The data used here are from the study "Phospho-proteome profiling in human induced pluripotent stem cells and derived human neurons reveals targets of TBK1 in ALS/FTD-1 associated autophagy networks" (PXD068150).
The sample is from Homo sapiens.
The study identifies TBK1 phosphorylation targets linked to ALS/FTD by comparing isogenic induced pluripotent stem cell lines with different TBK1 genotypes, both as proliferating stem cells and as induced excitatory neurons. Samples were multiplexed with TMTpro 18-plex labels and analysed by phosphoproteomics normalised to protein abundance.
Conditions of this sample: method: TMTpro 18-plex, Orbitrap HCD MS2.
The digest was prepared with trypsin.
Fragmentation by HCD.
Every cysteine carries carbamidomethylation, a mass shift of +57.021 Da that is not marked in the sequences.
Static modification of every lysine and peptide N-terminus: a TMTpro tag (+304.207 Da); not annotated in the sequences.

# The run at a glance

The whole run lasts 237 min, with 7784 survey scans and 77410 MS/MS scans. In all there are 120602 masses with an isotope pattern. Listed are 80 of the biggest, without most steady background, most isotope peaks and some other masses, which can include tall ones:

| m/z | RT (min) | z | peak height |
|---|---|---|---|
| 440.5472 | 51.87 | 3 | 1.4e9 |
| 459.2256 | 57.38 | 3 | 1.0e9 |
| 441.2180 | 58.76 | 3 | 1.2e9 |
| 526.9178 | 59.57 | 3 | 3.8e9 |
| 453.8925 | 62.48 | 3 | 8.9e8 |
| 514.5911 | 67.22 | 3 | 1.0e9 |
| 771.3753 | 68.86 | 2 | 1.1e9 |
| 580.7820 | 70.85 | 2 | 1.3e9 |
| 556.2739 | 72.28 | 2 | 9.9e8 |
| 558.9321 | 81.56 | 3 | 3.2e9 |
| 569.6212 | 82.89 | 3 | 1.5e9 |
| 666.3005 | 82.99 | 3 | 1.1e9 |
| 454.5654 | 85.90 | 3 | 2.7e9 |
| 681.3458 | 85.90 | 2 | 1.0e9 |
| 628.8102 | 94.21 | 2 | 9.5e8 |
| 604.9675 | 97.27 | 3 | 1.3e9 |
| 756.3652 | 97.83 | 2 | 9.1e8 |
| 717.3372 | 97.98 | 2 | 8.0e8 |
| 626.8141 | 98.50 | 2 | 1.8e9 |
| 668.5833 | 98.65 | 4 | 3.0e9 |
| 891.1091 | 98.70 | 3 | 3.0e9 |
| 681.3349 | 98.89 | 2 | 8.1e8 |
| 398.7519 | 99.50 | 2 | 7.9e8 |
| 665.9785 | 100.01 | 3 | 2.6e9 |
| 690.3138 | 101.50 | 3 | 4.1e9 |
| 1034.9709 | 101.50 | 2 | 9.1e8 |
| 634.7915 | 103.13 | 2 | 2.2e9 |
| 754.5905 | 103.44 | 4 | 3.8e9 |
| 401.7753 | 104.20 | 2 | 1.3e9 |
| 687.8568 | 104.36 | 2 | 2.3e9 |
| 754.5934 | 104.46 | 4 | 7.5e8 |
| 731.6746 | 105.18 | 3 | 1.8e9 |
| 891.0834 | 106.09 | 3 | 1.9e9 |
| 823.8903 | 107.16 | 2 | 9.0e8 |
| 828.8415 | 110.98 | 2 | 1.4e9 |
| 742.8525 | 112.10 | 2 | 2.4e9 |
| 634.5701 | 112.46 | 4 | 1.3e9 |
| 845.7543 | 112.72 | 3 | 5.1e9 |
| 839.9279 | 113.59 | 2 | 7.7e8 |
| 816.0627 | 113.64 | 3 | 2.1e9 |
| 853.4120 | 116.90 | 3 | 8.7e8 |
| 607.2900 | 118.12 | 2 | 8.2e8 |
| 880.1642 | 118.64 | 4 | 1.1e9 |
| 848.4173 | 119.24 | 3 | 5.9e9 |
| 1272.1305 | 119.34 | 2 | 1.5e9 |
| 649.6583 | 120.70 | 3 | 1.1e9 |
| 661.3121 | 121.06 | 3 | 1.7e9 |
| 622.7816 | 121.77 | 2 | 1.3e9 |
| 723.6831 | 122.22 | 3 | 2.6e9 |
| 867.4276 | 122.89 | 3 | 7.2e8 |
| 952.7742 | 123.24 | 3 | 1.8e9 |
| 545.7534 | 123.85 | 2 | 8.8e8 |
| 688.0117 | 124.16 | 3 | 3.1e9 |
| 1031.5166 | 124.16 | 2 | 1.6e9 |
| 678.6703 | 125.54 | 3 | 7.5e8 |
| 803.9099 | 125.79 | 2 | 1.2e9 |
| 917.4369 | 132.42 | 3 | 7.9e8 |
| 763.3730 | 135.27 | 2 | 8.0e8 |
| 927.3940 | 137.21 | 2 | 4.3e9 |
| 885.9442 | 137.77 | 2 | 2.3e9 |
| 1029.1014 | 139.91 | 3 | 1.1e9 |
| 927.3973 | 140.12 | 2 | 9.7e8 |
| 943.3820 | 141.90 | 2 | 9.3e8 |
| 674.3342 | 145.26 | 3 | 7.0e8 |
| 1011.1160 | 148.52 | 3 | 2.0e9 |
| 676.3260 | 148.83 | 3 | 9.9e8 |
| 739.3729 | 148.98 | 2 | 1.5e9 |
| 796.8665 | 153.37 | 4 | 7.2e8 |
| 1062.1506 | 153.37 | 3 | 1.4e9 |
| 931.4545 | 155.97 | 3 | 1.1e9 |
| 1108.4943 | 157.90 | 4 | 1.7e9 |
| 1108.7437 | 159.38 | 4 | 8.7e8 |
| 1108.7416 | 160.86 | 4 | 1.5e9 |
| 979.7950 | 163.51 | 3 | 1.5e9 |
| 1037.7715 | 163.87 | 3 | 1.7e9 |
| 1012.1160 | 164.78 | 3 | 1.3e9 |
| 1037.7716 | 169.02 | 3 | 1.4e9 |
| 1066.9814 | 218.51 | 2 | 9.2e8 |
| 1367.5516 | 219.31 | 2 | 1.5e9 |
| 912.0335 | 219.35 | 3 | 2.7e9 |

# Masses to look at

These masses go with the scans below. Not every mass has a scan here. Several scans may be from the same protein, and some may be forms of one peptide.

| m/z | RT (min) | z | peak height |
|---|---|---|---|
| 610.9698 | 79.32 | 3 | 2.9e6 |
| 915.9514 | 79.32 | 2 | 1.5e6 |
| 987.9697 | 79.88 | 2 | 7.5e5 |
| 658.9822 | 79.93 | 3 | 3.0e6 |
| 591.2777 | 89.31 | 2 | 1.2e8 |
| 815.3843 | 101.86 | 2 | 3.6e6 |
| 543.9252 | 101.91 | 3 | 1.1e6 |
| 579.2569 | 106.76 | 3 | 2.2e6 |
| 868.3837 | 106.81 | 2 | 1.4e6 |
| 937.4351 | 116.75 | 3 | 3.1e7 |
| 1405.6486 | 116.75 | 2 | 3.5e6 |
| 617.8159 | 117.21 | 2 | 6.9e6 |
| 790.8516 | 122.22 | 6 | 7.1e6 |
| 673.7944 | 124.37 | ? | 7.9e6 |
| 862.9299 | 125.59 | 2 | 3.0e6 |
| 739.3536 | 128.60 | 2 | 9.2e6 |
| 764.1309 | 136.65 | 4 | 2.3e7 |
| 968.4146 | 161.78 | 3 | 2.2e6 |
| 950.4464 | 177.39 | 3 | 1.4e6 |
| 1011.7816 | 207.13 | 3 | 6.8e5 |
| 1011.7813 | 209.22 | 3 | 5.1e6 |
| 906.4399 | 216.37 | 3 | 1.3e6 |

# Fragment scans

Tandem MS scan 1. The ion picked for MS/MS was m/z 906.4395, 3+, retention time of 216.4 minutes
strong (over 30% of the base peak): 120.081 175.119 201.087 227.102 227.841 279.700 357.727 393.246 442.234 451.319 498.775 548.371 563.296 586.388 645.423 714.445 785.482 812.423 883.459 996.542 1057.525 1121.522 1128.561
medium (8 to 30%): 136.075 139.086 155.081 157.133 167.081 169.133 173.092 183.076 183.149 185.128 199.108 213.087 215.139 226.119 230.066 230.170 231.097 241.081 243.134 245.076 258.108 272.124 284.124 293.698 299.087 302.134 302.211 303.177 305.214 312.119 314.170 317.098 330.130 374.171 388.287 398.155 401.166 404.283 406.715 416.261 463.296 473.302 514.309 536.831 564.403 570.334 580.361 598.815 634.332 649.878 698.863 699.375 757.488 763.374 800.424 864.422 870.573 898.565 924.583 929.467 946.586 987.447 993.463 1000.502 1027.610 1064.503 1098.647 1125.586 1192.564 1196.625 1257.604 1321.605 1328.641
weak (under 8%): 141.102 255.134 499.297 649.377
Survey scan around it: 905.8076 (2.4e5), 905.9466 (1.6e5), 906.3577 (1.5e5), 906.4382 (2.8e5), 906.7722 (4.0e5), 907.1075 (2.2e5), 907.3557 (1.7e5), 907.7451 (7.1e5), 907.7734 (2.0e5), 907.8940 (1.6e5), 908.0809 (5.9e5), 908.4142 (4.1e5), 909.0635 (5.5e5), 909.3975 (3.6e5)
Best hit: VS(+79.97)LQALEAEAEAGAETEAM(+15.99)LQR
Confidence: 0.99
Protein: NHS-like protein 3 (NHSL3, Q9P206)
Peak labels:
m/z 175.12: y1
m/z 258.11: internal EAG
m/z 272.12: internal AEA
m/z 284.12: internal AET-H2O
m/z 302.13: internal AET
m/z 303.18: y2
m/z 305.21: whole tag
m/z 312.12: internal EAE-H2O
m/z 314.17: internal ALE
m/z 330.13: internal EAE
m/z 401.17: internal EAEA
m/z 404.28: b1
m/z 416.26: y3
m/z 473.30: b2-H3PO4
m/z 499.30: y4-CH4SO
m/z 563.30: y4
m/z 570.33: y5-CH4SO
m/z 586.39: b3-H3PO4
m/z 634.33: y5
m/z 699.38: y6-CH4SO
m/z 714.45: b4-H3PO4
m/z 763.37: y6
m/z 785.48: b5-H3PO4
m/z 800.42: y7-CH4SO
m/z 812.42: b4
m/z 864.42: y7
m/z 883.46: b5
m/z 898.57: b6-H3PO4
m/z 929.47: y8-CH4SO
m/z 993.46: y8
m/z 996.54: b6
m/z 1000.50: y9-CH4SO
m/z 1027.61: b7-H3PO4
m/z 1057.53: y10-CH4SO
m/z 1064.50: y9
m/z 1098.65: b8-H3PO4
m/z 1121.52: y10
m/z 1125.59: b7
m/z 1128.56: y11-CH4SO
m/z 1192.56: y11
m/z 1196.63: b8
m/z 1257.60: y12-CH4SO
m/z 1321.61: y12
m/z 1328.64: y13-CH4SO

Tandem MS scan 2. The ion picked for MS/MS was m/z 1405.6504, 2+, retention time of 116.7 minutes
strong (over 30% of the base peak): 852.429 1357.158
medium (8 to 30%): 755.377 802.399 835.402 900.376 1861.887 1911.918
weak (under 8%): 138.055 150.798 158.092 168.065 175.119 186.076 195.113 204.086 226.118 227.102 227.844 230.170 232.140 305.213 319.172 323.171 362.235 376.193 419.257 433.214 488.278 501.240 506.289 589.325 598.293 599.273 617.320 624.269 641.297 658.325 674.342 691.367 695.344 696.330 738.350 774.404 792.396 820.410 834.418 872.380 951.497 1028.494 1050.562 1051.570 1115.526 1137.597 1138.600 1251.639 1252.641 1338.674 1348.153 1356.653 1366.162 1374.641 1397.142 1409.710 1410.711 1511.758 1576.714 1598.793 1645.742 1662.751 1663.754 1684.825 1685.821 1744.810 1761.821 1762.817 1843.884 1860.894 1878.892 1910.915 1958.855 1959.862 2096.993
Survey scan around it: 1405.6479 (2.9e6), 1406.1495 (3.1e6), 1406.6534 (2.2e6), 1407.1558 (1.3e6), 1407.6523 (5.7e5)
Best hit: GGS(+79.97)EGQPESSTASNSVVPPPQGGSGR
Confidence: 0.99
Protein: NHS-like protein 3 (NHSL3, Q9P206)
Peak labels:
m/z 158.09: y1-NH3
m/z 175.12: y1
m/z 195.11: internal PP
m/z 226.12: internal QP
m/z 227.10: internal PE
m/z 232.14: y2
m/z 305.21: whole tag
m/z 319.17: y3
m/z 323.17: internal PPQ
m/z 362.24: b1
m/z 376.19: y4
m/z 419.26: b2
m/z 433.21: y5
m/z 488.28: b3-H3PO4
m/z 617.32: b4-H3PO4
m/z 641.30: y7-NH3
m/z 658.33: y7
m/z 674.34: b5-H3PO4
m/z 738.35: y8-NH3
m/z 755.38: y8
m/z 802.40: b6-H3PO4
m/z 834.42: y9-H2O
m/z 835.40: y9-NH3
m/z 852.43: y9
m/z 872.38: a6
m/z 900.38: b6
m/z 951.50: y10
m/z 1028.49: b8-H3PO4
m/z 1050.56: y11
m/z 1051.57: y11+i
m/z 1115.53: b9-H3PO4
m/z 1137.60: y12
m/z 1138.60: y12+i
m/z 1251.64: y13
m/z 1252.64: y13+i
m/z 1338.67: y14
m/z 1356.65: p-H3PO4²⁺
m/z 1374.64: b12-H3PO4
m/z 1397.14: p-NH3²⁺
m/z 1409.71: y15
m/z 1410.71: y15+i
m/z 1662.75: b15-H3PO4
m/z 1663.75: b15-H3PO4+i
m/z 1684.83: y18
m/z 1761.82: b16-H3PO4
m/z 1762.82: b16-H3PO4+i
m/z 1860.89: b17-H3PO4
m/z 1910.92: y20
m/z 1958.86: b17
m/z 1959.86: b17+i

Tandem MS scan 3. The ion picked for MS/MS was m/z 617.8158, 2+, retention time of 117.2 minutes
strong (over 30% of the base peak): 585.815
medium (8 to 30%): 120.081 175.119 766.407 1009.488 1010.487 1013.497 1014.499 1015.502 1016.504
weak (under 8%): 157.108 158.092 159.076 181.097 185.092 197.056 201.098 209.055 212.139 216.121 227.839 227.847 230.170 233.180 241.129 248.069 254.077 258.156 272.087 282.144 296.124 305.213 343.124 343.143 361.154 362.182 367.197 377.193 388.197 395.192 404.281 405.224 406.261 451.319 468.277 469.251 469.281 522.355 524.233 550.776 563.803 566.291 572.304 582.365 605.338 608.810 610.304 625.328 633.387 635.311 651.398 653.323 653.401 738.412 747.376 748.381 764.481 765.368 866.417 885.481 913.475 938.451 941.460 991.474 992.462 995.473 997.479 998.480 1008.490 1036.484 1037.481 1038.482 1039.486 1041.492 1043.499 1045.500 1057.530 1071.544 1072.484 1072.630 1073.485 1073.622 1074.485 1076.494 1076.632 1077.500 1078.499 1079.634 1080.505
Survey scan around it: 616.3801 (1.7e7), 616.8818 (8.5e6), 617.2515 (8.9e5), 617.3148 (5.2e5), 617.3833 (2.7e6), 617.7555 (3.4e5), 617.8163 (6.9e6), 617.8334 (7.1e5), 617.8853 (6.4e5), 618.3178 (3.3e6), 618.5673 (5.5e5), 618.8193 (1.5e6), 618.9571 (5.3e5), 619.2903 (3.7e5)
Best hit: TCSLFM(+15.99)R
Confidence: 0.90
Protein: Serrate RNA effector molecule homolog (SRRT, Q9BXP5)
Peak labels:
m/z 120.08: imm. F
m/z 157.11: y1-H2O
m/z 158.09: y1-NH3
m/z 175.12: y1
m/z 258.16: y2-CH4SO
m/z 305.21: whole tag
m/z 405.22: y3-CH4SO
m/z 406.26: b1
m/z 566.29: b2
m/z 585.82: p-CH4SO²⁺
m/z 605.34: y5-CH4SO
m/z 608.81: p-H2O²⁺
m/z 625.33: a3
m/z 635.31: b3-H2O
m/z 653.32: b3
m/z 738.41: a4
m/z 765.37: y6-CH4SO
m/z 766.41: b4
m/z 885.48: a5
m/z 913.48: b5

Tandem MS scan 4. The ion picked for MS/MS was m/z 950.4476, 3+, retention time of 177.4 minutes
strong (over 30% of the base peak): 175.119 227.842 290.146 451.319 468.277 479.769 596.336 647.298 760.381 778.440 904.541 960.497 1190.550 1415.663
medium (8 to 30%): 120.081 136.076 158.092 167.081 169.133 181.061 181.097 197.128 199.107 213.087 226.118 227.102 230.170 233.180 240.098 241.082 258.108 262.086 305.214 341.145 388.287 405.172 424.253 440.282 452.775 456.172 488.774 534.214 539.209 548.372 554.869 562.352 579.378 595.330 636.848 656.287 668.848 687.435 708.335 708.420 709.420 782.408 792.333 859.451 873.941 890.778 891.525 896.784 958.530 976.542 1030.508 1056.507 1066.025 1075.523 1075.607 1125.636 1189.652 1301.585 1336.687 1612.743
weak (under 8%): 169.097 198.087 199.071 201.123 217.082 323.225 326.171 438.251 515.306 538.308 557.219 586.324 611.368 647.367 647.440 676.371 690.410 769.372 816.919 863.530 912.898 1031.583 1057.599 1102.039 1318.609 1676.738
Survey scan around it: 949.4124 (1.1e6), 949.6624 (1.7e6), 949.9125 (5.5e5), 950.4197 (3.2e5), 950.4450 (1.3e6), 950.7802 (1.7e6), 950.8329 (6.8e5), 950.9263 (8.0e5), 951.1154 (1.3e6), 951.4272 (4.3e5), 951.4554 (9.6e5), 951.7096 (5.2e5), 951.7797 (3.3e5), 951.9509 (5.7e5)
Best hit: YQLS(+79.97)PTVNM(+15.99)PQDDTVIIEDDR
Confidence: 0.99
Protein: Partitioning defective 3 homolog (PARD3, Q8TEW0)
Peak labels:
m/z 136.08: imm. Y
m/z 158.09: y1-NH3
m/z 175.12: y1
m/z 181.10: internal PT-H2O
m/z 199.07: internal DT-H2O
m/z 199.11: internal PT
m/z 201.12: internal TV
m/z 217.08: internal DT
m/z 226.12: internal PQ
m/z 262.09: internal NM(+15.99)
m/z 290.15: y2
m/z 305.21: whole tag
m/z 341.15: internal PQD
m/z 405.17: y3
m/z 440.28: a1
m/z 456.17: internal PQDD
m/z 468.28: b1
m/z 534.21: y4
m/z 557.22: internal PQDDT
m/z 596.34: b2
m/z 647.30: y5
m/z 656.29: internal PQDDTV
m/z 708.34: y12²⁺
m/z 709.42: b3
m/z 760.38: y6
m/z 778.44: b4-H3PO4
m/z 859.45: y7
m/z 960.50: y8
m/z 976.54: b6-H3PO4
m/z 1056.51: b6-H2O
m/z 1075.52: y9
m/z 1075.61: b7-H3PO4
m/z 1189.65: b8-H3PO4
m/z 1190.55: y10
m/z 1301.59: y11-NH3
m/z 1318.61: y11
m/z 1336.69: b9-H3PO4
m/z 1415.66: y12
m/z 1612.74: y14-CH4SO
m/z 1676.74: y14

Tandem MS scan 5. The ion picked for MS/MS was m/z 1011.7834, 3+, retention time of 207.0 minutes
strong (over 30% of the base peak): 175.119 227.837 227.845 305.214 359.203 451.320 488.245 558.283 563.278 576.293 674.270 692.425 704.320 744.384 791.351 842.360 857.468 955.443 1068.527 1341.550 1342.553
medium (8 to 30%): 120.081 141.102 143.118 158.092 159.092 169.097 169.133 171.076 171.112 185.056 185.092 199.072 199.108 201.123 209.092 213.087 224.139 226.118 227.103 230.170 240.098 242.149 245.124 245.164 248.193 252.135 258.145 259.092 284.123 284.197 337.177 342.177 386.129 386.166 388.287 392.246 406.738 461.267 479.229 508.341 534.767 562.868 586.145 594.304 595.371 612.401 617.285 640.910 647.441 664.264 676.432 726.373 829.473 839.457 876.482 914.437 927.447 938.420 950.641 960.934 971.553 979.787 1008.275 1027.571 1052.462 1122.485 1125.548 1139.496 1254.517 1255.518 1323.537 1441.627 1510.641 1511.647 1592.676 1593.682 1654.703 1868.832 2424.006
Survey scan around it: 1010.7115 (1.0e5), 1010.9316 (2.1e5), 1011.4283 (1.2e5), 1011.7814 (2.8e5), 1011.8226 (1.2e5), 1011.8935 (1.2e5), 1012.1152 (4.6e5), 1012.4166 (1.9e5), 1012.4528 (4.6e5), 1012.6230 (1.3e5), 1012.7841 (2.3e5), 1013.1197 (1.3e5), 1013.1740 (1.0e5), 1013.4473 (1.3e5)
Best hit: SS(+79.97)DPALIGLS(+79.97)TSVSDSNFSSEEPSR
Confidence: 0.45
Other candidates: SS(+79.97)DPALIGLSTS(+79.97)VSDSNFSSEEPSR (0.25); SS(+79.97)DPALIGLST(+79.97)SVSDSNFSSEEPSR (0.20)
Protein: Partitioning defective 3 homolog (PARD3, Q8TEW0)
Peak labels for the leading candidate:
m/z 120.08: imm. F
m/z 141.10: internal PA-CO
m/z 143.12: internal IG-CO
m/z 158.09: y1-NH3
m/z 169.10: internal PA
m/z 171.11: internal IG
m/z 175.12: y1
m/z 185.09: internal PS
m/z 199.11: internal EP-CO
m/z 209.09: internal EP-H2O
m/z 213.09: internal DP
m/z 227.10: internal EP
m/z 245.12: y2-NH3
m/z 259.09: internal EE
m/z 284.12: internal DPA
m/z 284.20: internal LIG
m/z 305.21: whole tag
m/z 342.18: y3-NH3
m/z 359.20: y3
m/z 392.25: b1
m/z 461.27: b2-H3PO4
m/z 488.25: y4
m/z 576.29: b3-H3PO4
m/z 617.29: y5
m/z 674.27: b3
m/z 704.32: y6
m/z 744.38: b5-H3PO4
m/z 791.35: y7
m/z 842.36: b5
m/z 857.47: b6-H3PO4
m/z 927.45: a6
m/z 938.42: y8
m/z 955.44: b6
m/z 1027.57: b8-H3PO4
m/z 1052.46: y9
m/z 1068.53: b7
m/z 1125.55: b8
m/z 1139.50: y10
m/z 1254.52: y11
m/z 1323.54: y12-H2O
m/z 1341.55: y12
m/z 1342.55: y12+i

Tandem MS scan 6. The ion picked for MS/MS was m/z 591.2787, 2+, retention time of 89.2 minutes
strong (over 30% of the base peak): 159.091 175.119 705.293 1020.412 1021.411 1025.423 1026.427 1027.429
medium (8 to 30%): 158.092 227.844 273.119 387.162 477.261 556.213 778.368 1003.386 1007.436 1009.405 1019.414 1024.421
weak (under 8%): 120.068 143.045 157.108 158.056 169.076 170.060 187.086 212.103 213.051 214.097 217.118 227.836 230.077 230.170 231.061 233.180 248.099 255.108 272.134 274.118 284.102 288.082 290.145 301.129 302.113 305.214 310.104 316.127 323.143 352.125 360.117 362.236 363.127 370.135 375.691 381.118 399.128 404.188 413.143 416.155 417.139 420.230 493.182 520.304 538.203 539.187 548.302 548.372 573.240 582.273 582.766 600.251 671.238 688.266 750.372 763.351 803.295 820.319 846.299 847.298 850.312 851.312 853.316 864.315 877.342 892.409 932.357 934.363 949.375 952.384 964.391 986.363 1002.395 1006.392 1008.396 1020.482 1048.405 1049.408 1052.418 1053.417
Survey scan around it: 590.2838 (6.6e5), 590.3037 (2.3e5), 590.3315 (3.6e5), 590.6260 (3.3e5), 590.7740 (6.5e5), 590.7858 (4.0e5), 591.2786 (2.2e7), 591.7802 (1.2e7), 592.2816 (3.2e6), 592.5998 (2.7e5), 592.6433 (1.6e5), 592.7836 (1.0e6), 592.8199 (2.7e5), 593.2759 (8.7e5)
Best hit: GDDWNDR
Confidence: 0.99
Protein: Serrate RNA effector molecule homolog (SRRT, Q9BXP5)
Peak labels:
m/z 157.11: y1-H2O
m/z 158.09: y1-NH3
m/z 159.09: imm. W
m/z 175.12: y1
m/z 272.13: y2-H2O
m/z 273.12: y2-NH3
m/z 290.15: y2
m/z 305.21: whole tag
m/z 362.24: b1
m/z 387.16: y3-NH3
m/z 404.19: y3
m/z 416.16: internal DWN
m/z 417.14: internal DDW
m/z 477.26: b2
m/z 573.24: y4-NH3
m/z 582.27: p-H2O²⁺
m/z 582.77: p-NH3²⁺
m/z 688.27: y5-NH3
m/z 705.29: y5
m/z 750.37: a4
m/z 778.37: b4
m/z 803.30: y6-NH3
m/z 820.32: y6
m/z 892.41: b5
m/z 1007.44: b6

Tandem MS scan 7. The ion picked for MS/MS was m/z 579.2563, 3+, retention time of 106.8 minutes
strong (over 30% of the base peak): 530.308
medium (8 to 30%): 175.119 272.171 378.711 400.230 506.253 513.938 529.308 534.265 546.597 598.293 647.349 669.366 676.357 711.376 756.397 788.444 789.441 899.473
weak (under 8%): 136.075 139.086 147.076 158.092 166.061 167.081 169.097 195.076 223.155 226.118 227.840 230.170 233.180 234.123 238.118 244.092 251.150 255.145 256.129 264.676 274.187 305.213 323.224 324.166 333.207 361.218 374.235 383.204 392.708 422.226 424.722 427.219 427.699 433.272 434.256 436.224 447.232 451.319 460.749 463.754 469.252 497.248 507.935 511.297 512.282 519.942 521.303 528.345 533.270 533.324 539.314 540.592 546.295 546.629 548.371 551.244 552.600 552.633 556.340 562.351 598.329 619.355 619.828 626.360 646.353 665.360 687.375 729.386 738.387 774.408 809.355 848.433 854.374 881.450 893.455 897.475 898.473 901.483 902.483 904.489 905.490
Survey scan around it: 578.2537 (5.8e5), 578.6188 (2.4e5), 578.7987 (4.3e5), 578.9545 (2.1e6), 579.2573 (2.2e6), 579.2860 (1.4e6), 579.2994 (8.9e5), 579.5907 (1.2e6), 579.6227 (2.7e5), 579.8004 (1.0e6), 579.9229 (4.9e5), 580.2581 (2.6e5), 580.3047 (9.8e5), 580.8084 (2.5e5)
Best hit: CS(+79.97)LHSAS(+79.97)PASVR
Confidence: 0.98
Protein: NHS-like protein 3 (NHSL3, Q9P206)
Peak labels:
m/z 158.09: y1-NH3
m/z 175.12: y1
m/z 238.12: internal PAS-H2O
m/z 256.13: internal PAS
m/z 274.19: y2
m/z 305.21: whole tag
m/z 361.22: y3
m/z 392.71: b4-H3PO4²⁺
m/z 436.22: b5-H3PO4²⁺
m/z 447.23: y9-H3PO4²⁺
m/z 511.30: y5-H2O
m/z 512.28: y5-NH3
m/z 529.31: y5
m/z 534.27: b2-H3PO4
m/z 546.60: p-H3PO4³⁺
m/z 598.33: y6-H3PO4
m/z 647.35: b3-H3PO4
m/z 669.37: y7-H3PO4
m/z 756.40: y8-H3PO4
m/z 854.37: y8
m/z 893.46: y9-H3PO4

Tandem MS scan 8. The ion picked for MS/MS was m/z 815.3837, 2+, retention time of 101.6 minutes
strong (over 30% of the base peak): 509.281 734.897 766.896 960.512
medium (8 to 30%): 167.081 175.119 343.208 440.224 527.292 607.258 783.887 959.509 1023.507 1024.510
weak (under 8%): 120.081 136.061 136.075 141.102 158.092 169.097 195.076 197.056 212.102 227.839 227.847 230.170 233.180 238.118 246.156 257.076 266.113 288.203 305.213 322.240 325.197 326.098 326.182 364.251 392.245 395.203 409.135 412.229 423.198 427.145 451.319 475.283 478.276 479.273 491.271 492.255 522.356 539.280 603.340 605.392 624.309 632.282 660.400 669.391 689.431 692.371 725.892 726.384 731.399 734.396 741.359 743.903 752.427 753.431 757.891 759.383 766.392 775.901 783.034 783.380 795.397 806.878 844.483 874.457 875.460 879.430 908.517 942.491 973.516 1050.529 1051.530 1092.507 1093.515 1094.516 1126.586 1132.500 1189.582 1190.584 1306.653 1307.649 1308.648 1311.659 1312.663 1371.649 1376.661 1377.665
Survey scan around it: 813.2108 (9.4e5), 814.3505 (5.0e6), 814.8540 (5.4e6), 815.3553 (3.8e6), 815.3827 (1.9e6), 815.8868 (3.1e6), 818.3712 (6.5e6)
Best hit: SM(+15.99)QQLDPS(+79.97)PAR
Confidence: 0.99
Protein: Kinetochore-associated protein DSN1 homolog (DSN1, Q9H410)
Peak labels:
m/z 158.09: y1-NH3
m/z 175.12: y1
m/z 246.16: y2
m/z 305.21: whole tag
m/z 325.20: y3-H2O
m/z 326.18: y3-NH3
m/z 343.21: y3
m/z 364.25: a1
m/z 392.25: b1
m/z 412.23: y4-H3PO4
m/z 475.28: b2-CH4SO
m/z 509.28: y5-H3PO4
m/z 539.28: b2
m/z 603.34: b3-CH4SO
m/z 607.26: y5
m/z 624.31: y6-H3PO4
m/z 731.40: b4-CH4SO
m/z 766.39: p-H3PO4²⁺
m/z 783.38: p-CH4SO²⁺
m/z 795.40: b4
m/z 844.48: b5-CH4SO
m/z 959.51: b6-CH4SO
m/z 960.51: b6-CH4SO+i
m/z 1023.51: b6
m/z 1189.58: b8-H3PO4

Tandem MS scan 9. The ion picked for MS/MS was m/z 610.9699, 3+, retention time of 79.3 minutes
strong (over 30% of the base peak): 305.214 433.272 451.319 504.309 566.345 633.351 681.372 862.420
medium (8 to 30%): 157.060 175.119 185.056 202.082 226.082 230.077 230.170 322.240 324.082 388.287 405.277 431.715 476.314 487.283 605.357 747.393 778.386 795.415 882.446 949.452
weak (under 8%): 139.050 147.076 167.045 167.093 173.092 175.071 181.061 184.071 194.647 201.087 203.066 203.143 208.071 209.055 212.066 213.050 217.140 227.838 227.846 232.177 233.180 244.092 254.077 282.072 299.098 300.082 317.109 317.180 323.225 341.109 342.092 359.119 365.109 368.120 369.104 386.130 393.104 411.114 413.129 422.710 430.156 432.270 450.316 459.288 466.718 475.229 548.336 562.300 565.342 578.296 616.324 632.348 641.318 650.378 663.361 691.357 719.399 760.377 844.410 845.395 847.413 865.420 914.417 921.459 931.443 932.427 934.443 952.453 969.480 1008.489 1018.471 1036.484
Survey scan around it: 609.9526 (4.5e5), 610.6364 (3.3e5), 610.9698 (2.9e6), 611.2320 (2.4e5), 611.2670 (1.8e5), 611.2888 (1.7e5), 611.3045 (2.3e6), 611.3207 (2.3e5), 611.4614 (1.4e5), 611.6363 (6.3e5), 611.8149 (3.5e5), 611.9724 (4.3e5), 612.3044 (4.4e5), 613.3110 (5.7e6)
Best hit: QAENDSSNDDK
Confidence: 0.99
Protein: Serrate RNA effector molecule homolog (SRRT, Q9BXP5)
Peak labels:
m/z 147.08: internal SS-CO
m/z 157.06: internal SS-H2O
m/z 173.09: internal AE-CO
m/z 175.07: internal SS
m/z 184.07: internal SN-H2O
m/z 185.06: internal DS-H2O
m/z 201.09: internal AE
m/z 202.08: internal SN
m/z 203.07: internal DS
m/z 226.08: internal EN-H2O
m/z 230.08: internal ND
m/z 244.09: internal EN
m/z 299.10: internal NDS-H2O
m/z 305.21: whole tag
m/z 317.11: internal NDS
m/z 341.11: internal END-H2O
m/z 359.12: internal END
m/z 405.28: a1
m/z 430.16: internal AEND
m/z 433.27: b1
m/z 451.32: y1
m/z 476.31: a2
m/z 487.28: b2-NH3
m/z 504.31: b2
m/z 548.34: y2-H2O
m/z 566.35: y2
m/z 605.36: a3
m/z 616.32: b3-NH3
m/z 633.35: b3
m/z 663.36: y3-H2O
m/z 681.37: y3
m/z 719.40: a4
m/z 747.39: b4
m/z 778.39: y4-NH3
m/z 795.42: y4
m/z 844.41: b5-H2O
m/z 845.40: b5-NH3
m/z 862.42: b5
m/z 865.42: y5-NH3
m/z 882.45: y5
m/z 921.46: a6
m/z 931.44: b6-H2O
m/z 932.43: b6-NH3
m/z 949.45: b6
m/z 952.45: y6-NH3
m/z 969.48: y6
m/z 1008.49: a7
m/z 1018.47: b7-H2O
m/z 1036.48: b7

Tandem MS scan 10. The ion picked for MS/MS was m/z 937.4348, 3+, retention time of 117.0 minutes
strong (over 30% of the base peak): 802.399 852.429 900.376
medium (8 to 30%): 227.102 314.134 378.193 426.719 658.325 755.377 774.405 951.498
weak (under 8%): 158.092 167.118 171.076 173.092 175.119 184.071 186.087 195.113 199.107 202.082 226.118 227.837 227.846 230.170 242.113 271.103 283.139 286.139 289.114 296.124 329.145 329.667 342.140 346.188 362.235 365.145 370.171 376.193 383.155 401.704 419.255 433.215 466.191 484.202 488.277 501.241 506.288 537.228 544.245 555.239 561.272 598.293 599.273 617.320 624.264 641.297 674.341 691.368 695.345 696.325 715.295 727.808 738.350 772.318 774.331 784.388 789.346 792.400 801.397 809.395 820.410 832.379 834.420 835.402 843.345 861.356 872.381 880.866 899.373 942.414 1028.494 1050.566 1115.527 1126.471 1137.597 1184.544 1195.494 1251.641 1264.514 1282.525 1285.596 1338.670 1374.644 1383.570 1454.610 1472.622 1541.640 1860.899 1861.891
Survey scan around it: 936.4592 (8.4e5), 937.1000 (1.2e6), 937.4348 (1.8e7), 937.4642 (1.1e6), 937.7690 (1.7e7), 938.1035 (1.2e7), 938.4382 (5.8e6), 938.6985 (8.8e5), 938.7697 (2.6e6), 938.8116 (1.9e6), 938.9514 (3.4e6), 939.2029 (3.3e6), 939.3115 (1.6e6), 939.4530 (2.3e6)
Same neutral mass as scan 2, in a different charge state and at about the same time. The peaks in common include scan 2's y7, y8, y9, y10, y11, y12, y13 and y14.
Best hit: GGS(+79.97)EGQPESSTASNSVVPPPQGGSGR
Confidence: 0.99
Protein: NHS-like protein 3 (NHSL3, Q9P206)
Peak labels:
m/z 158.09: y1-NH3
m/z 167.12: internal PP-CO
m/z 173.09: internal TA
m/z 175.12: y1
m/z 184.07: internal SN-H2O
m/z 186.09: internal GQ
m/z 195.11: internal PP
m/z 199.11: internal PE-CO
m/z 202.08: internal SN
m/z 226.12: internal QP
m/z 227.10: internal PE
m/z 271.10: internal SNS-H2O
m/z 283.14: internal GQP
m/z 289.11: internal SNS
m/z 296.12: internal PES-H2O
m/z 314.13: internal PES
m/z 329.67: y7²⁺
m/z 362.24: b1
m/z 376.19: y4
m/z 378.19: y8²⁺
m/z 419.26: b2
m/z 426.72: y9²⁺
m/z 433.22: y5
m/z 488.28: b3-H3PO4
m/z 544.25: y6-NH3
m/z 561.27: y6
m/z 617.32: b4-H3PO4
m/z 641.30: y7-NH3
m/z 658.33: y7
m/z 674.34: b5-H3PO4
m/z 715.30: b4
m/z 738.35: y8-NH3
m/z 755.38: y8
m/z 772.32: b5
m/z 802.40: b6-H3PO4
m/z 834.42: y9-H2O
m/z 835.40: y9-NH3
m/z 852.43: y9
m/z 872.38: a6
m/z 900.38: b6
m/z 951.50: y10
m/z 1028.49: b8-H3PO4
m/z 1050.57: y11
m/z 1115.53: b9-H3PO4
m/z 1126.47: b8
m/z 1137.60: y12
m/z 1195.49: b9-H2O
m/z 1251.64: y13
m/z 1282.53: b10-H2O
m/z 1338.67: y14
m/z 1374.64: b12-H3PO4
m/z 1383.57: b11-H2O
m/z 1454.61: b12-H2O
m/z 1472.62: b12
m/z 1541.64: b13-H2O
m/z 1860.90: b17-H3PO4
m/z 1861.89: b17-H3PO4+i

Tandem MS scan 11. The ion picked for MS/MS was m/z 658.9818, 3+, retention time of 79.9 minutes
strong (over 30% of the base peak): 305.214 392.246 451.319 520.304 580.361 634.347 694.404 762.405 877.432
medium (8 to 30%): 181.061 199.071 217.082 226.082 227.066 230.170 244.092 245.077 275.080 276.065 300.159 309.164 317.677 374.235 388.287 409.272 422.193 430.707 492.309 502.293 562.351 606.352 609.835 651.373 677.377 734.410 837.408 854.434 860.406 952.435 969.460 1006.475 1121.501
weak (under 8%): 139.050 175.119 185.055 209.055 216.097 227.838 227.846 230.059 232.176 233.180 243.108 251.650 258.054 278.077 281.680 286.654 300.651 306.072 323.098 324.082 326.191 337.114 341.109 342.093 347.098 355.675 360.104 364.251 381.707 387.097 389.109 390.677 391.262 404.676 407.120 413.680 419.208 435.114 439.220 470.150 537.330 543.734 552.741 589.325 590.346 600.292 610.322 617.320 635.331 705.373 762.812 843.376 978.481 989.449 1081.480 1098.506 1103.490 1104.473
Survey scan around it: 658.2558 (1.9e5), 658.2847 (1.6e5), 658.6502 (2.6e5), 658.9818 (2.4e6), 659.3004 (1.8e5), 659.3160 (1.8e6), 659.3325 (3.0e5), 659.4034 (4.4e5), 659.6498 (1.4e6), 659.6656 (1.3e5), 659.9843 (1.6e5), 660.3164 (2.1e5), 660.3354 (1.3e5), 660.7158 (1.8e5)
Best hit: SQNQDEDCNEK
Confidence: 0.99
Protein: eIF-2-alpha kinase GCN2 (EIF2AK4, Q9P2K8)
Peak labels:
m/z 216.10: internal QD-CO
m/z 217.08: internal DE-CO
m/z 227.07: internal DE-H2O
m/z 243.11: internal QN
m/z 244.09: internal QD
m/z 245.08: internal DE
m/z 275.08: internal CN
m/z 276.07: internal DC
m/z 281.68: y2-H2O²⁺
m/z 305.21: whole tag
m/z 342.09: internal DED-H2O
m/z 360.10: internal DED
m/z 364.25: a1
m/z 392.25: b1
m/z 419.21: y4-NH3²⁺
m/z 451.32: y1
m/z 492.31: a2
m/z 502.29: b2-H2O
m/z 520.30: b2
m/z 562.35: y2-H2O
m/z 580.36: y2
m/z 606.35: a3
m/z 617.32: b3-NH3
m/z 634.35: b3
m/z 677.38: y3-NH3
m/z 694.40: y3
m/z 734.41: a4
m/z 762.41: b4
m/z 837.41: y4-NH3
m/z 854.43: y4
m/z 860.41: b5-NH3
m/z 877.43: b5
m/z 952.44: y5-NH3
m/z 969.46: y5
m/z 978.48: a6
m/z 989.45: b6-NH3
m/z 1006.48: b6
m/z 1081.48: y6-NH3
m/z 1098.51: y6
m/z 1103.49: b7-H2O
m/z 1104.47: b7-NH3
m/z 1121.50: b7

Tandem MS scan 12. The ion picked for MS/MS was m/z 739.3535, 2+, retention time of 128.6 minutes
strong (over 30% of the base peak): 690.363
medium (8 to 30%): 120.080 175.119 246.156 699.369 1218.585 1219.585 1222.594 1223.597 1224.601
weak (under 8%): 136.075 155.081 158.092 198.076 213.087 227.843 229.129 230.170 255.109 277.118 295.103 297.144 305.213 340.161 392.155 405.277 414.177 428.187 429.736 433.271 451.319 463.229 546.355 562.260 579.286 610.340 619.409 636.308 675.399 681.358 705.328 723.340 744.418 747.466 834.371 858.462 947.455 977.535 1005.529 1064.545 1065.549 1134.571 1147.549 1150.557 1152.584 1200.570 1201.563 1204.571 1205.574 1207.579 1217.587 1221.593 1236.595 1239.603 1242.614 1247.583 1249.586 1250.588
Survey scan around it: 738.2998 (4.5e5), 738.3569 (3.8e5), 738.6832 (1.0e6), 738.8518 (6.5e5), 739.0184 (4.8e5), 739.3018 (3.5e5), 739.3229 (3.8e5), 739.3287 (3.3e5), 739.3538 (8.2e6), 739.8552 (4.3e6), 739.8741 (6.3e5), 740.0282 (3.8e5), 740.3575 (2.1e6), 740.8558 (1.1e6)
Best hit: QLES(+79.97)GGFEAR
Confidence: 0.99
Protein: Exocyst complex component 8 (EXOC8, Q8IYI6)
Peak labels:
m/z 120.08: imm. F
m/z 158.09: y1-NH3
m/z 175.12: y1
m/z 229.13: y2-NH3
m/z 246.16: y2
m/z 277.12: internal FE
m/z 305.21: whole tag
m/z 405.28: a1
m/z 433.27: b1
m/z 546.36: b2
m/z 562.26: y5-NH3
m/z 579.29: y5
m/z 636.31: y6
m/z 675.40: b3
m/z 690.36: p-H3PO4²⁺
m/z 705.33: y7-H3PO4
m/z 744.42: b4-H3PO4
m/z 834.37: y8-H3PO4
m/z 858.46: b6-H3PO4
m/z 947.46: y9-H3PO4
m/z 1005.53: b7-H3PO4
m/z 1134.57: b8-H3PO4

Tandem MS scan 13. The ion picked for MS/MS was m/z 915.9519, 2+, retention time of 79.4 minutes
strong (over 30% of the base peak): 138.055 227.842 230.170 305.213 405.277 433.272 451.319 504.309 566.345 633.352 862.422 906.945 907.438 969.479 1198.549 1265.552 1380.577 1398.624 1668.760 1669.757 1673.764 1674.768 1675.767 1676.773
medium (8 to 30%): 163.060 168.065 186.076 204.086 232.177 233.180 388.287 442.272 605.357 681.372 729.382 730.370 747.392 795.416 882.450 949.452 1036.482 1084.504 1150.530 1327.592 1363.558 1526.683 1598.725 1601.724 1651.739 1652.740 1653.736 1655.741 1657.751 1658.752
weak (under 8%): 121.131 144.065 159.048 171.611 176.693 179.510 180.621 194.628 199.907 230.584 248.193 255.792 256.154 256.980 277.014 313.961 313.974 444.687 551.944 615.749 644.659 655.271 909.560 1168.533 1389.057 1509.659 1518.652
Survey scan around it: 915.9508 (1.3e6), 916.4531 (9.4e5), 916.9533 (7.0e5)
The same neutral mass as scan 9, in a different charge state and at about the same time. The peaks in common include scan 9's b6, b7, y1, y2, y3, y4, y5 and y6.
Best hit: QAENDSSNDDK
Confidence: 0.99
Protein: Serrate RNA effector molecule homolog (SRRT, Q9BXP5)
Peak labels:
m/z 305.21: whole tag
m/z 405.28: a1
m/z 433.27: b1
m/z 451.32: y1
m/z 504.31: b2
m/z 566.35: y2
m/z 605.36: a3
m/z 633.35: b3
m/z 681.37: y3
m/z 729.38: b4-H2O
m/z 730.37: b4-NH3
m/z 747.39: b4
m/z 795.42: y4
m/z 862.42: b5
m/z 882.45: y5
m/z 906.95: p-H2O²⁺
m/z 907.44: p-NH3²⁺
m/z 949.45: b6
m/z 969.48: y6
m/z 1036.48: b7
m/z 1084.50: y7
m/z 1150.53: b8
m/z 1198.55: y8
m/z 1265.55: b9
m/z 1327.59: y9
m/z 1363.56: b10-NH3
m/z 1380.58: b10
m/z 1398.62: y10

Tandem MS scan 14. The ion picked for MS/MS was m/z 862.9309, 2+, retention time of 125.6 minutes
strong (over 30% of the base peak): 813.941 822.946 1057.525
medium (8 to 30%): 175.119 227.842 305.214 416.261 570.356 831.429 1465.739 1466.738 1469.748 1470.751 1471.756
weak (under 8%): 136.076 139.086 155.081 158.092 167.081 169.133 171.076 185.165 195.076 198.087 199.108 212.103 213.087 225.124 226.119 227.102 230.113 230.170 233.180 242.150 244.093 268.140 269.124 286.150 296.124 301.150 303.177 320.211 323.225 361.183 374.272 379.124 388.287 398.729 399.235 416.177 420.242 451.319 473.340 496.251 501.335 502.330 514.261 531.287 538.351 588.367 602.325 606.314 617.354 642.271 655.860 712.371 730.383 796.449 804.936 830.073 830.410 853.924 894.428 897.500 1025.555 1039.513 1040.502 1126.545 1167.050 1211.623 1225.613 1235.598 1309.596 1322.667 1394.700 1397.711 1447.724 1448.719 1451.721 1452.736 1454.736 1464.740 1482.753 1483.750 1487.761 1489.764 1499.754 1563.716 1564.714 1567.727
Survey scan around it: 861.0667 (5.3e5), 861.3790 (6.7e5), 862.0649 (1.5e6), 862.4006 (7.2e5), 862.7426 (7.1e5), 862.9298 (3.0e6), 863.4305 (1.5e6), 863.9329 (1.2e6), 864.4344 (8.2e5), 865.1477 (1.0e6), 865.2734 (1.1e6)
Best hit: PVS(+79.97)PETQADLQR
Confidence: 0.99
Protein: NHS-like protein 3 (NHSL3, Q9P206)
Peak labels:
m/z 158.09: y1-NH3
m/z 175.12: y1
m/z 199.11: internal PE-CO
m/z 212.10: internal TQ-H2O
m/z 227.10: internal PE
m/z 230.11: internal TQ
m/z 242.15: internal LQ
m/z 286.15: y2-NH3
m/z 301.15: internal TQA
m/z 303.18: y2
m/z 305.21: whole tag
m/z 374.27: a1
m/z 399.24: y3-NH3
m/z 416.18: internal TQAD
m/z 416.26: y3
m/z 473.34: a2
m/z 501.34: b2
m/z 514.26: y4-NH3
m/z 531.29: y4
m/z 570.36: b3-H3PO4
m/z 602.33: y5
m/z 642.27: internal PETQAD
m/z 712.37: y6-H2O
m/z 730.38: y6
m/z 796.45: b5-H3PO4
m/z 813.94: p-H3PO4²⁺
m/z 831.43: y7
m/z 853.92: p-H2O²⁺
m/z 894.43: b5
m/z 897.50: b6-H3PO4
m/z 1025.56: b7-H3PO4
m/z 1039.51: y9-H2O
m/z 1040.50: y9-NH3
m/z 1057.53: y9
m/z 1126.55: y10-H3PO4
m/z 1211.62: b9-H3PO4
m/z 1225.61: y11-H3PO4
m/z 1309.60: b9

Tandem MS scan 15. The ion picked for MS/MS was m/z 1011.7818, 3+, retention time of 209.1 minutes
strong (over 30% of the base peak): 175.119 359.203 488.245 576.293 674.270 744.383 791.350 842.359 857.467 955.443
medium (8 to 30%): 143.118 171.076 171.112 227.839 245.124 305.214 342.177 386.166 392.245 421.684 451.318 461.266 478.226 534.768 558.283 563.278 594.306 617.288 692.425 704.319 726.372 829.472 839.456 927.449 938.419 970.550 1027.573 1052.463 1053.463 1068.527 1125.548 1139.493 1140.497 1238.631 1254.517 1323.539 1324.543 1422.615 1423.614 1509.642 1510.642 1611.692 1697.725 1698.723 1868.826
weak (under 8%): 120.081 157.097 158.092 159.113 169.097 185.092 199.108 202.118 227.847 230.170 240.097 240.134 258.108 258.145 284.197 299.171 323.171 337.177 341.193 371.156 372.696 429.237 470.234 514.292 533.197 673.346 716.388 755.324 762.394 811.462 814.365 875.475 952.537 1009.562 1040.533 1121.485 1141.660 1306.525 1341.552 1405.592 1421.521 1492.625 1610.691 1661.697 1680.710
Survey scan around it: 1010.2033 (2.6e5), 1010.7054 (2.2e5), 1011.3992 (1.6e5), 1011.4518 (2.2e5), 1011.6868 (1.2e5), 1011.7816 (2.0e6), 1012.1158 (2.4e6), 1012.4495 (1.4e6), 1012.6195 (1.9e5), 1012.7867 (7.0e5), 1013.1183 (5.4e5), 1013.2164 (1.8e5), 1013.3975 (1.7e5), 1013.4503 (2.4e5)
Best hit: SS(+79.97)DPALIGLSTSVS(+79.97)DSNFSSEEPSR
Confidence: 0.95
Protein: Partitioning defective 3 homolog (PARD3, Q8TEW0)
Peak labels:
m/z 120.08: imm. F
m/z 143.12: internal IG-CO
m/z 157.10: internal PS-CO
m/z 158.09: y1-NH3
m/z 169.10: internal PA
m/z 171.11: internal IG
m/z 175.12: y1
m/z 185.09: internal PS
m/z 240.13: internal GLS-H2O
m/z 245.12: y2-NH3
m/z 258.15: internal GLS
m/z 284.20: internal LIG
m/z 305.21: whole tag
m/z 341.19: y3-H2O
m/z 342.18: y3-NH3
m/z 359.20: y3
m/z 392.25: b1
m/z 461.27: b2-H3PO4
m/z 470.23: y4-H2O
m/z 488.25: y4
m/z 576.29: b3-H3PO4
m/z 617.29: y5
m/z 673.35: b4-H3PO4
m/z 674.27: b3
m/z 704.32: y6
m/z 744.38: b5-H3PO4
m/z 755.32: y14-H3PO4²⁺
m/z 791.35: y7
m/z 814.37: a5
m/z 842.36: b5
m/z 857.47: b6-H3PO4
m/z 927.45: a6
m/z 938.42: y8
m/z 955.44: b6
m/z 970.55: b7-H3PO4
m/z 1027.57: b8-H3PO4
m/z 1040.53: a7
m/z 1052.46: y9
m/z 1068.53: b7
m/z 1121.49: y10-H2O
m/z 1125.55: b8
m/z 1139.49: y10
m/z 1140.50: y10+i
m/z 1238.63: b9
m/z 1254.52: y11
m/z 1323.54: y12-H3PO4
m/z 1324.54: y12-H3PO4+i
m/z 1421.52: y12
m/z 1422.62: y13-H3PO4
m/z 1423.61: y13-H3PO4+i
m/z 1509.64: y14-H3PO4
m/z 1510.64: y14-H3PO4+i
m/z 1610.69: y15-H3PO4
m/z 1611.69: y15-H3PO4+i
m/z 1697.73: y16-H3PO4

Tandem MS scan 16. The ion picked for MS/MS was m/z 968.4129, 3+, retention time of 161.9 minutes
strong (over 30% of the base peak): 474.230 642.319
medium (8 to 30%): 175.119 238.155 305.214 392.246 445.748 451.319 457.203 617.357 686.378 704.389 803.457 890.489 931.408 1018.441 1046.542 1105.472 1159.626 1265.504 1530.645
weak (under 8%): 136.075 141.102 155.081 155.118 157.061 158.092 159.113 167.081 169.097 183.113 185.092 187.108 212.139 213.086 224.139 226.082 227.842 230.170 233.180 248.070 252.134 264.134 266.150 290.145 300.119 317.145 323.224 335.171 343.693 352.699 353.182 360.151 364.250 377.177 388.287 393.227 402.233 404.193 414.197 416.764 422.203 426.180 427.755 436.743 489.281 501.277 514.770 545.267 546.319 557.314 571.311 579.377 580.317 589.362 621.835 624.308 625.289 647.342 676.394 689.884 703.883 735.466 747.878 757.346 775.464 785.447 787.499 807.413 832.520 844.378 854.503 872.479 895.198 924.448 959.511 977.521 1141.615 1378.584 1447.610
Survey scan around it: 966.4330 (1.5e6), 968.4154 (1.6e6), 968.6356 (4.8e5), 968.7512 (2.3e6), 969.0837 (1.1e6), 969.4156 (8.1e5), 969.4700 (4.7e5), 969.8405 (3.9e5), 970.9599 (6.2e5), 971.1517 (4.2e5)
Best hit: SPGASVSSS(+79.97)LTS(+79.97)LCSSSSDPAPSDR
Confidence: 0.85
Other candidates: SPGASVSSS(+79.97)LT(+79.97)SLCSSSSDPAPSDR (0.05)
Protein: NHS-like protein 3 (NHSL3, Q9P206)
Peak labels for the leading candidate:
m/z 141.10: internal PA-CO
m/z 155.08: internal PG
m/z 158.09: y1-NH3
m/z 159.11: internal SV-CO
m/z 167.08: internal PS-H2O
m/z 169.10: internal PA
m/z 175.12: y1
m/z 185.09: internal PS
m/z 187.11: internal SV
m/z 213.09: internal DP
m/z 248.07: internal CS
m/z 264.13: y5-H2O²⁺
m/z 266.15: internal PAP
m/z 290.15: y2
m/z 300.12: internal SDP
m/z 305.21: whole tag
m/z 353.18: internal PAPS
m/z 360.15: y3-NH3
m/z 364.25: a1
m/z 377.18: y3
m/z 392.25: b1
m/z 457.20: y4-NH3
m/z 474.23: y4
m/z 545.27: y5
m/z 546.32: b3
m/z 589.36: a4
m/z 617.36: b4
m/z 624.31: y6-H2O
m/z 625.29: y6-NH3
m/z 642.32: y6
m/z 676.39: a5
m/z 686.38: b5-H2O
m/z 704.39: b5
m/z 757.35: y7
m/z 775.46: a6
m/z 785.45: b6-H2O
m/z 803.46: b6
m/z 844.38: y8
m/z 872.48: b7-H2O
m/z 890.49: b7
m/z 931.41: y9
m/z 959.51: b8-H2O
m/z 977.52: b8
m/z 1018.44: y10
m/z 1046.54: b9-H3PO4
m/z 1105.47: y11
m/z 1159.63: b10-H3PO4
m/z 1265.50: y12
m/z 1378.58: y13
m/z 1447.61: y14-H3PO4

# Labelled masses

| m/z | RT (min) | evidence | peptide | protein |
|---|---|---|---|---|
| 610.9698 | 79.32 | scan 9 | QAENDSSNDDK | SRRT |
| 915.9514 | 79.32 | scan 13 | QAENDSSNDDK | SRRT |
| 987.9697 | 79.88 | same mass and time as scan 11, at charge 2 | SQNQDEDCNEK | EIF2AK4 |
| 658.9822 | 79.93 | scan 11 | SQNQDEDCNEK | EIF2AK4 |
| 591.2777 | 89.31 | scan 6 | GDDWNDR | SRRT |
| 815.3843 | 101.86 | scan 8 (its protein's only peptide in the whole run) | SM(+15.99)QQLDPS(+79.97)PAR | DSN1 (rests on one peptide) |
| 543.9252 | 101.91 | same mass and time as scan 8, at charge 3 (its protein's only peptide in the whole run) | SM(+15.99)QQLDPS(+79.97)PAR | DSN1 (rests on one peptide) |
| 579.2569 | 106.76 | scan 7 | CS(+79.97)LHSAS(+79.97)PASVR | NHSL3 |
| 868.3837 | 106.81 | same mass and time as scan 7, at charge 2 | CS(+79.97)LHSAS(+79.97)PASVR | NHSL3 |
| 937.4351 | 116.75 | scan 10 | GGS(+79.97)EGQPESSTASNSVVPPPQGGSGR | NHSL3 |
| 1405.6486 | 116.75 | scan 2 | GGS(+79.97)EGQPESSTASNSVVPPPQGGSGR | NHSL3 |
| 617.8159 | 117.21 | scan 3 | TCSLFM(+15.99)R | SRRT |
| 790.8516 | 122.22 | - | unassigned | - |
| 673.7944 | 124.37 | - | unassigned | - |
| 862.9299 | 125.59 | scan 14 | PVS(+79.97)PETQADLQR | NHSL3 |
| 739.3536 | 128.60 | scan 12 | QLES(+79.97)GGFEAR | EXOC8 |
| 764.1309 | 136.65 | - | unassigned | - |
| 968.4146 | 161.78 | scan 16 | SPGASVSSS(+79.97)LTS(+79.97)LCSSSSDPAPSDR (site uncertain) | NHSL3 |
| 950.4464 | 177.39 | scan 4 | YQLS(+79.97)PTVNM(+15.99)PQDDTVIIEDDR | PARD3 |
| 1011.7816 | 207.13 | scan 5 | SS(+79.97)DPALIGLS(+79.97)TSVSDSNFSSEEPSR (site uncertain) | PARD3 |
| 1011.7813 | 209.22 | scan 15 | SS(+79.97)DPALIGLSTSVS(+79.97)DSNFSSEEPSR | PARD3 |
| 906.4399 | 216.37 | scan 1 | VS(+79.97)LQALEAEAEAGAETEAM(+15.99)LQR | NHSL3 |

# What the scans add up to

- Scans 1, 2, 7, 10, 14 and 16: 5 peptides of NHS-like protein 3 (NHSL3, Q9P206). These scans cover residues 214-235, 321-332, 377-402, 562-586 and 927-938 of its 1035 residues.
- Scans 3, 6, 9 and 13: 3 peptides of Serrate RNA effector molecule homolog (SRRT, Q9BXP5). These scans cover residues 35-41, 314-324 and 420-426 of its 876 residues.
- Scans 4, 5 and 15: 2 peptides of Partitioning defective 3 homolog (PARD3, Q8TEW0). These scans cover residues 143-167 and 745-765 of its 1356 residues.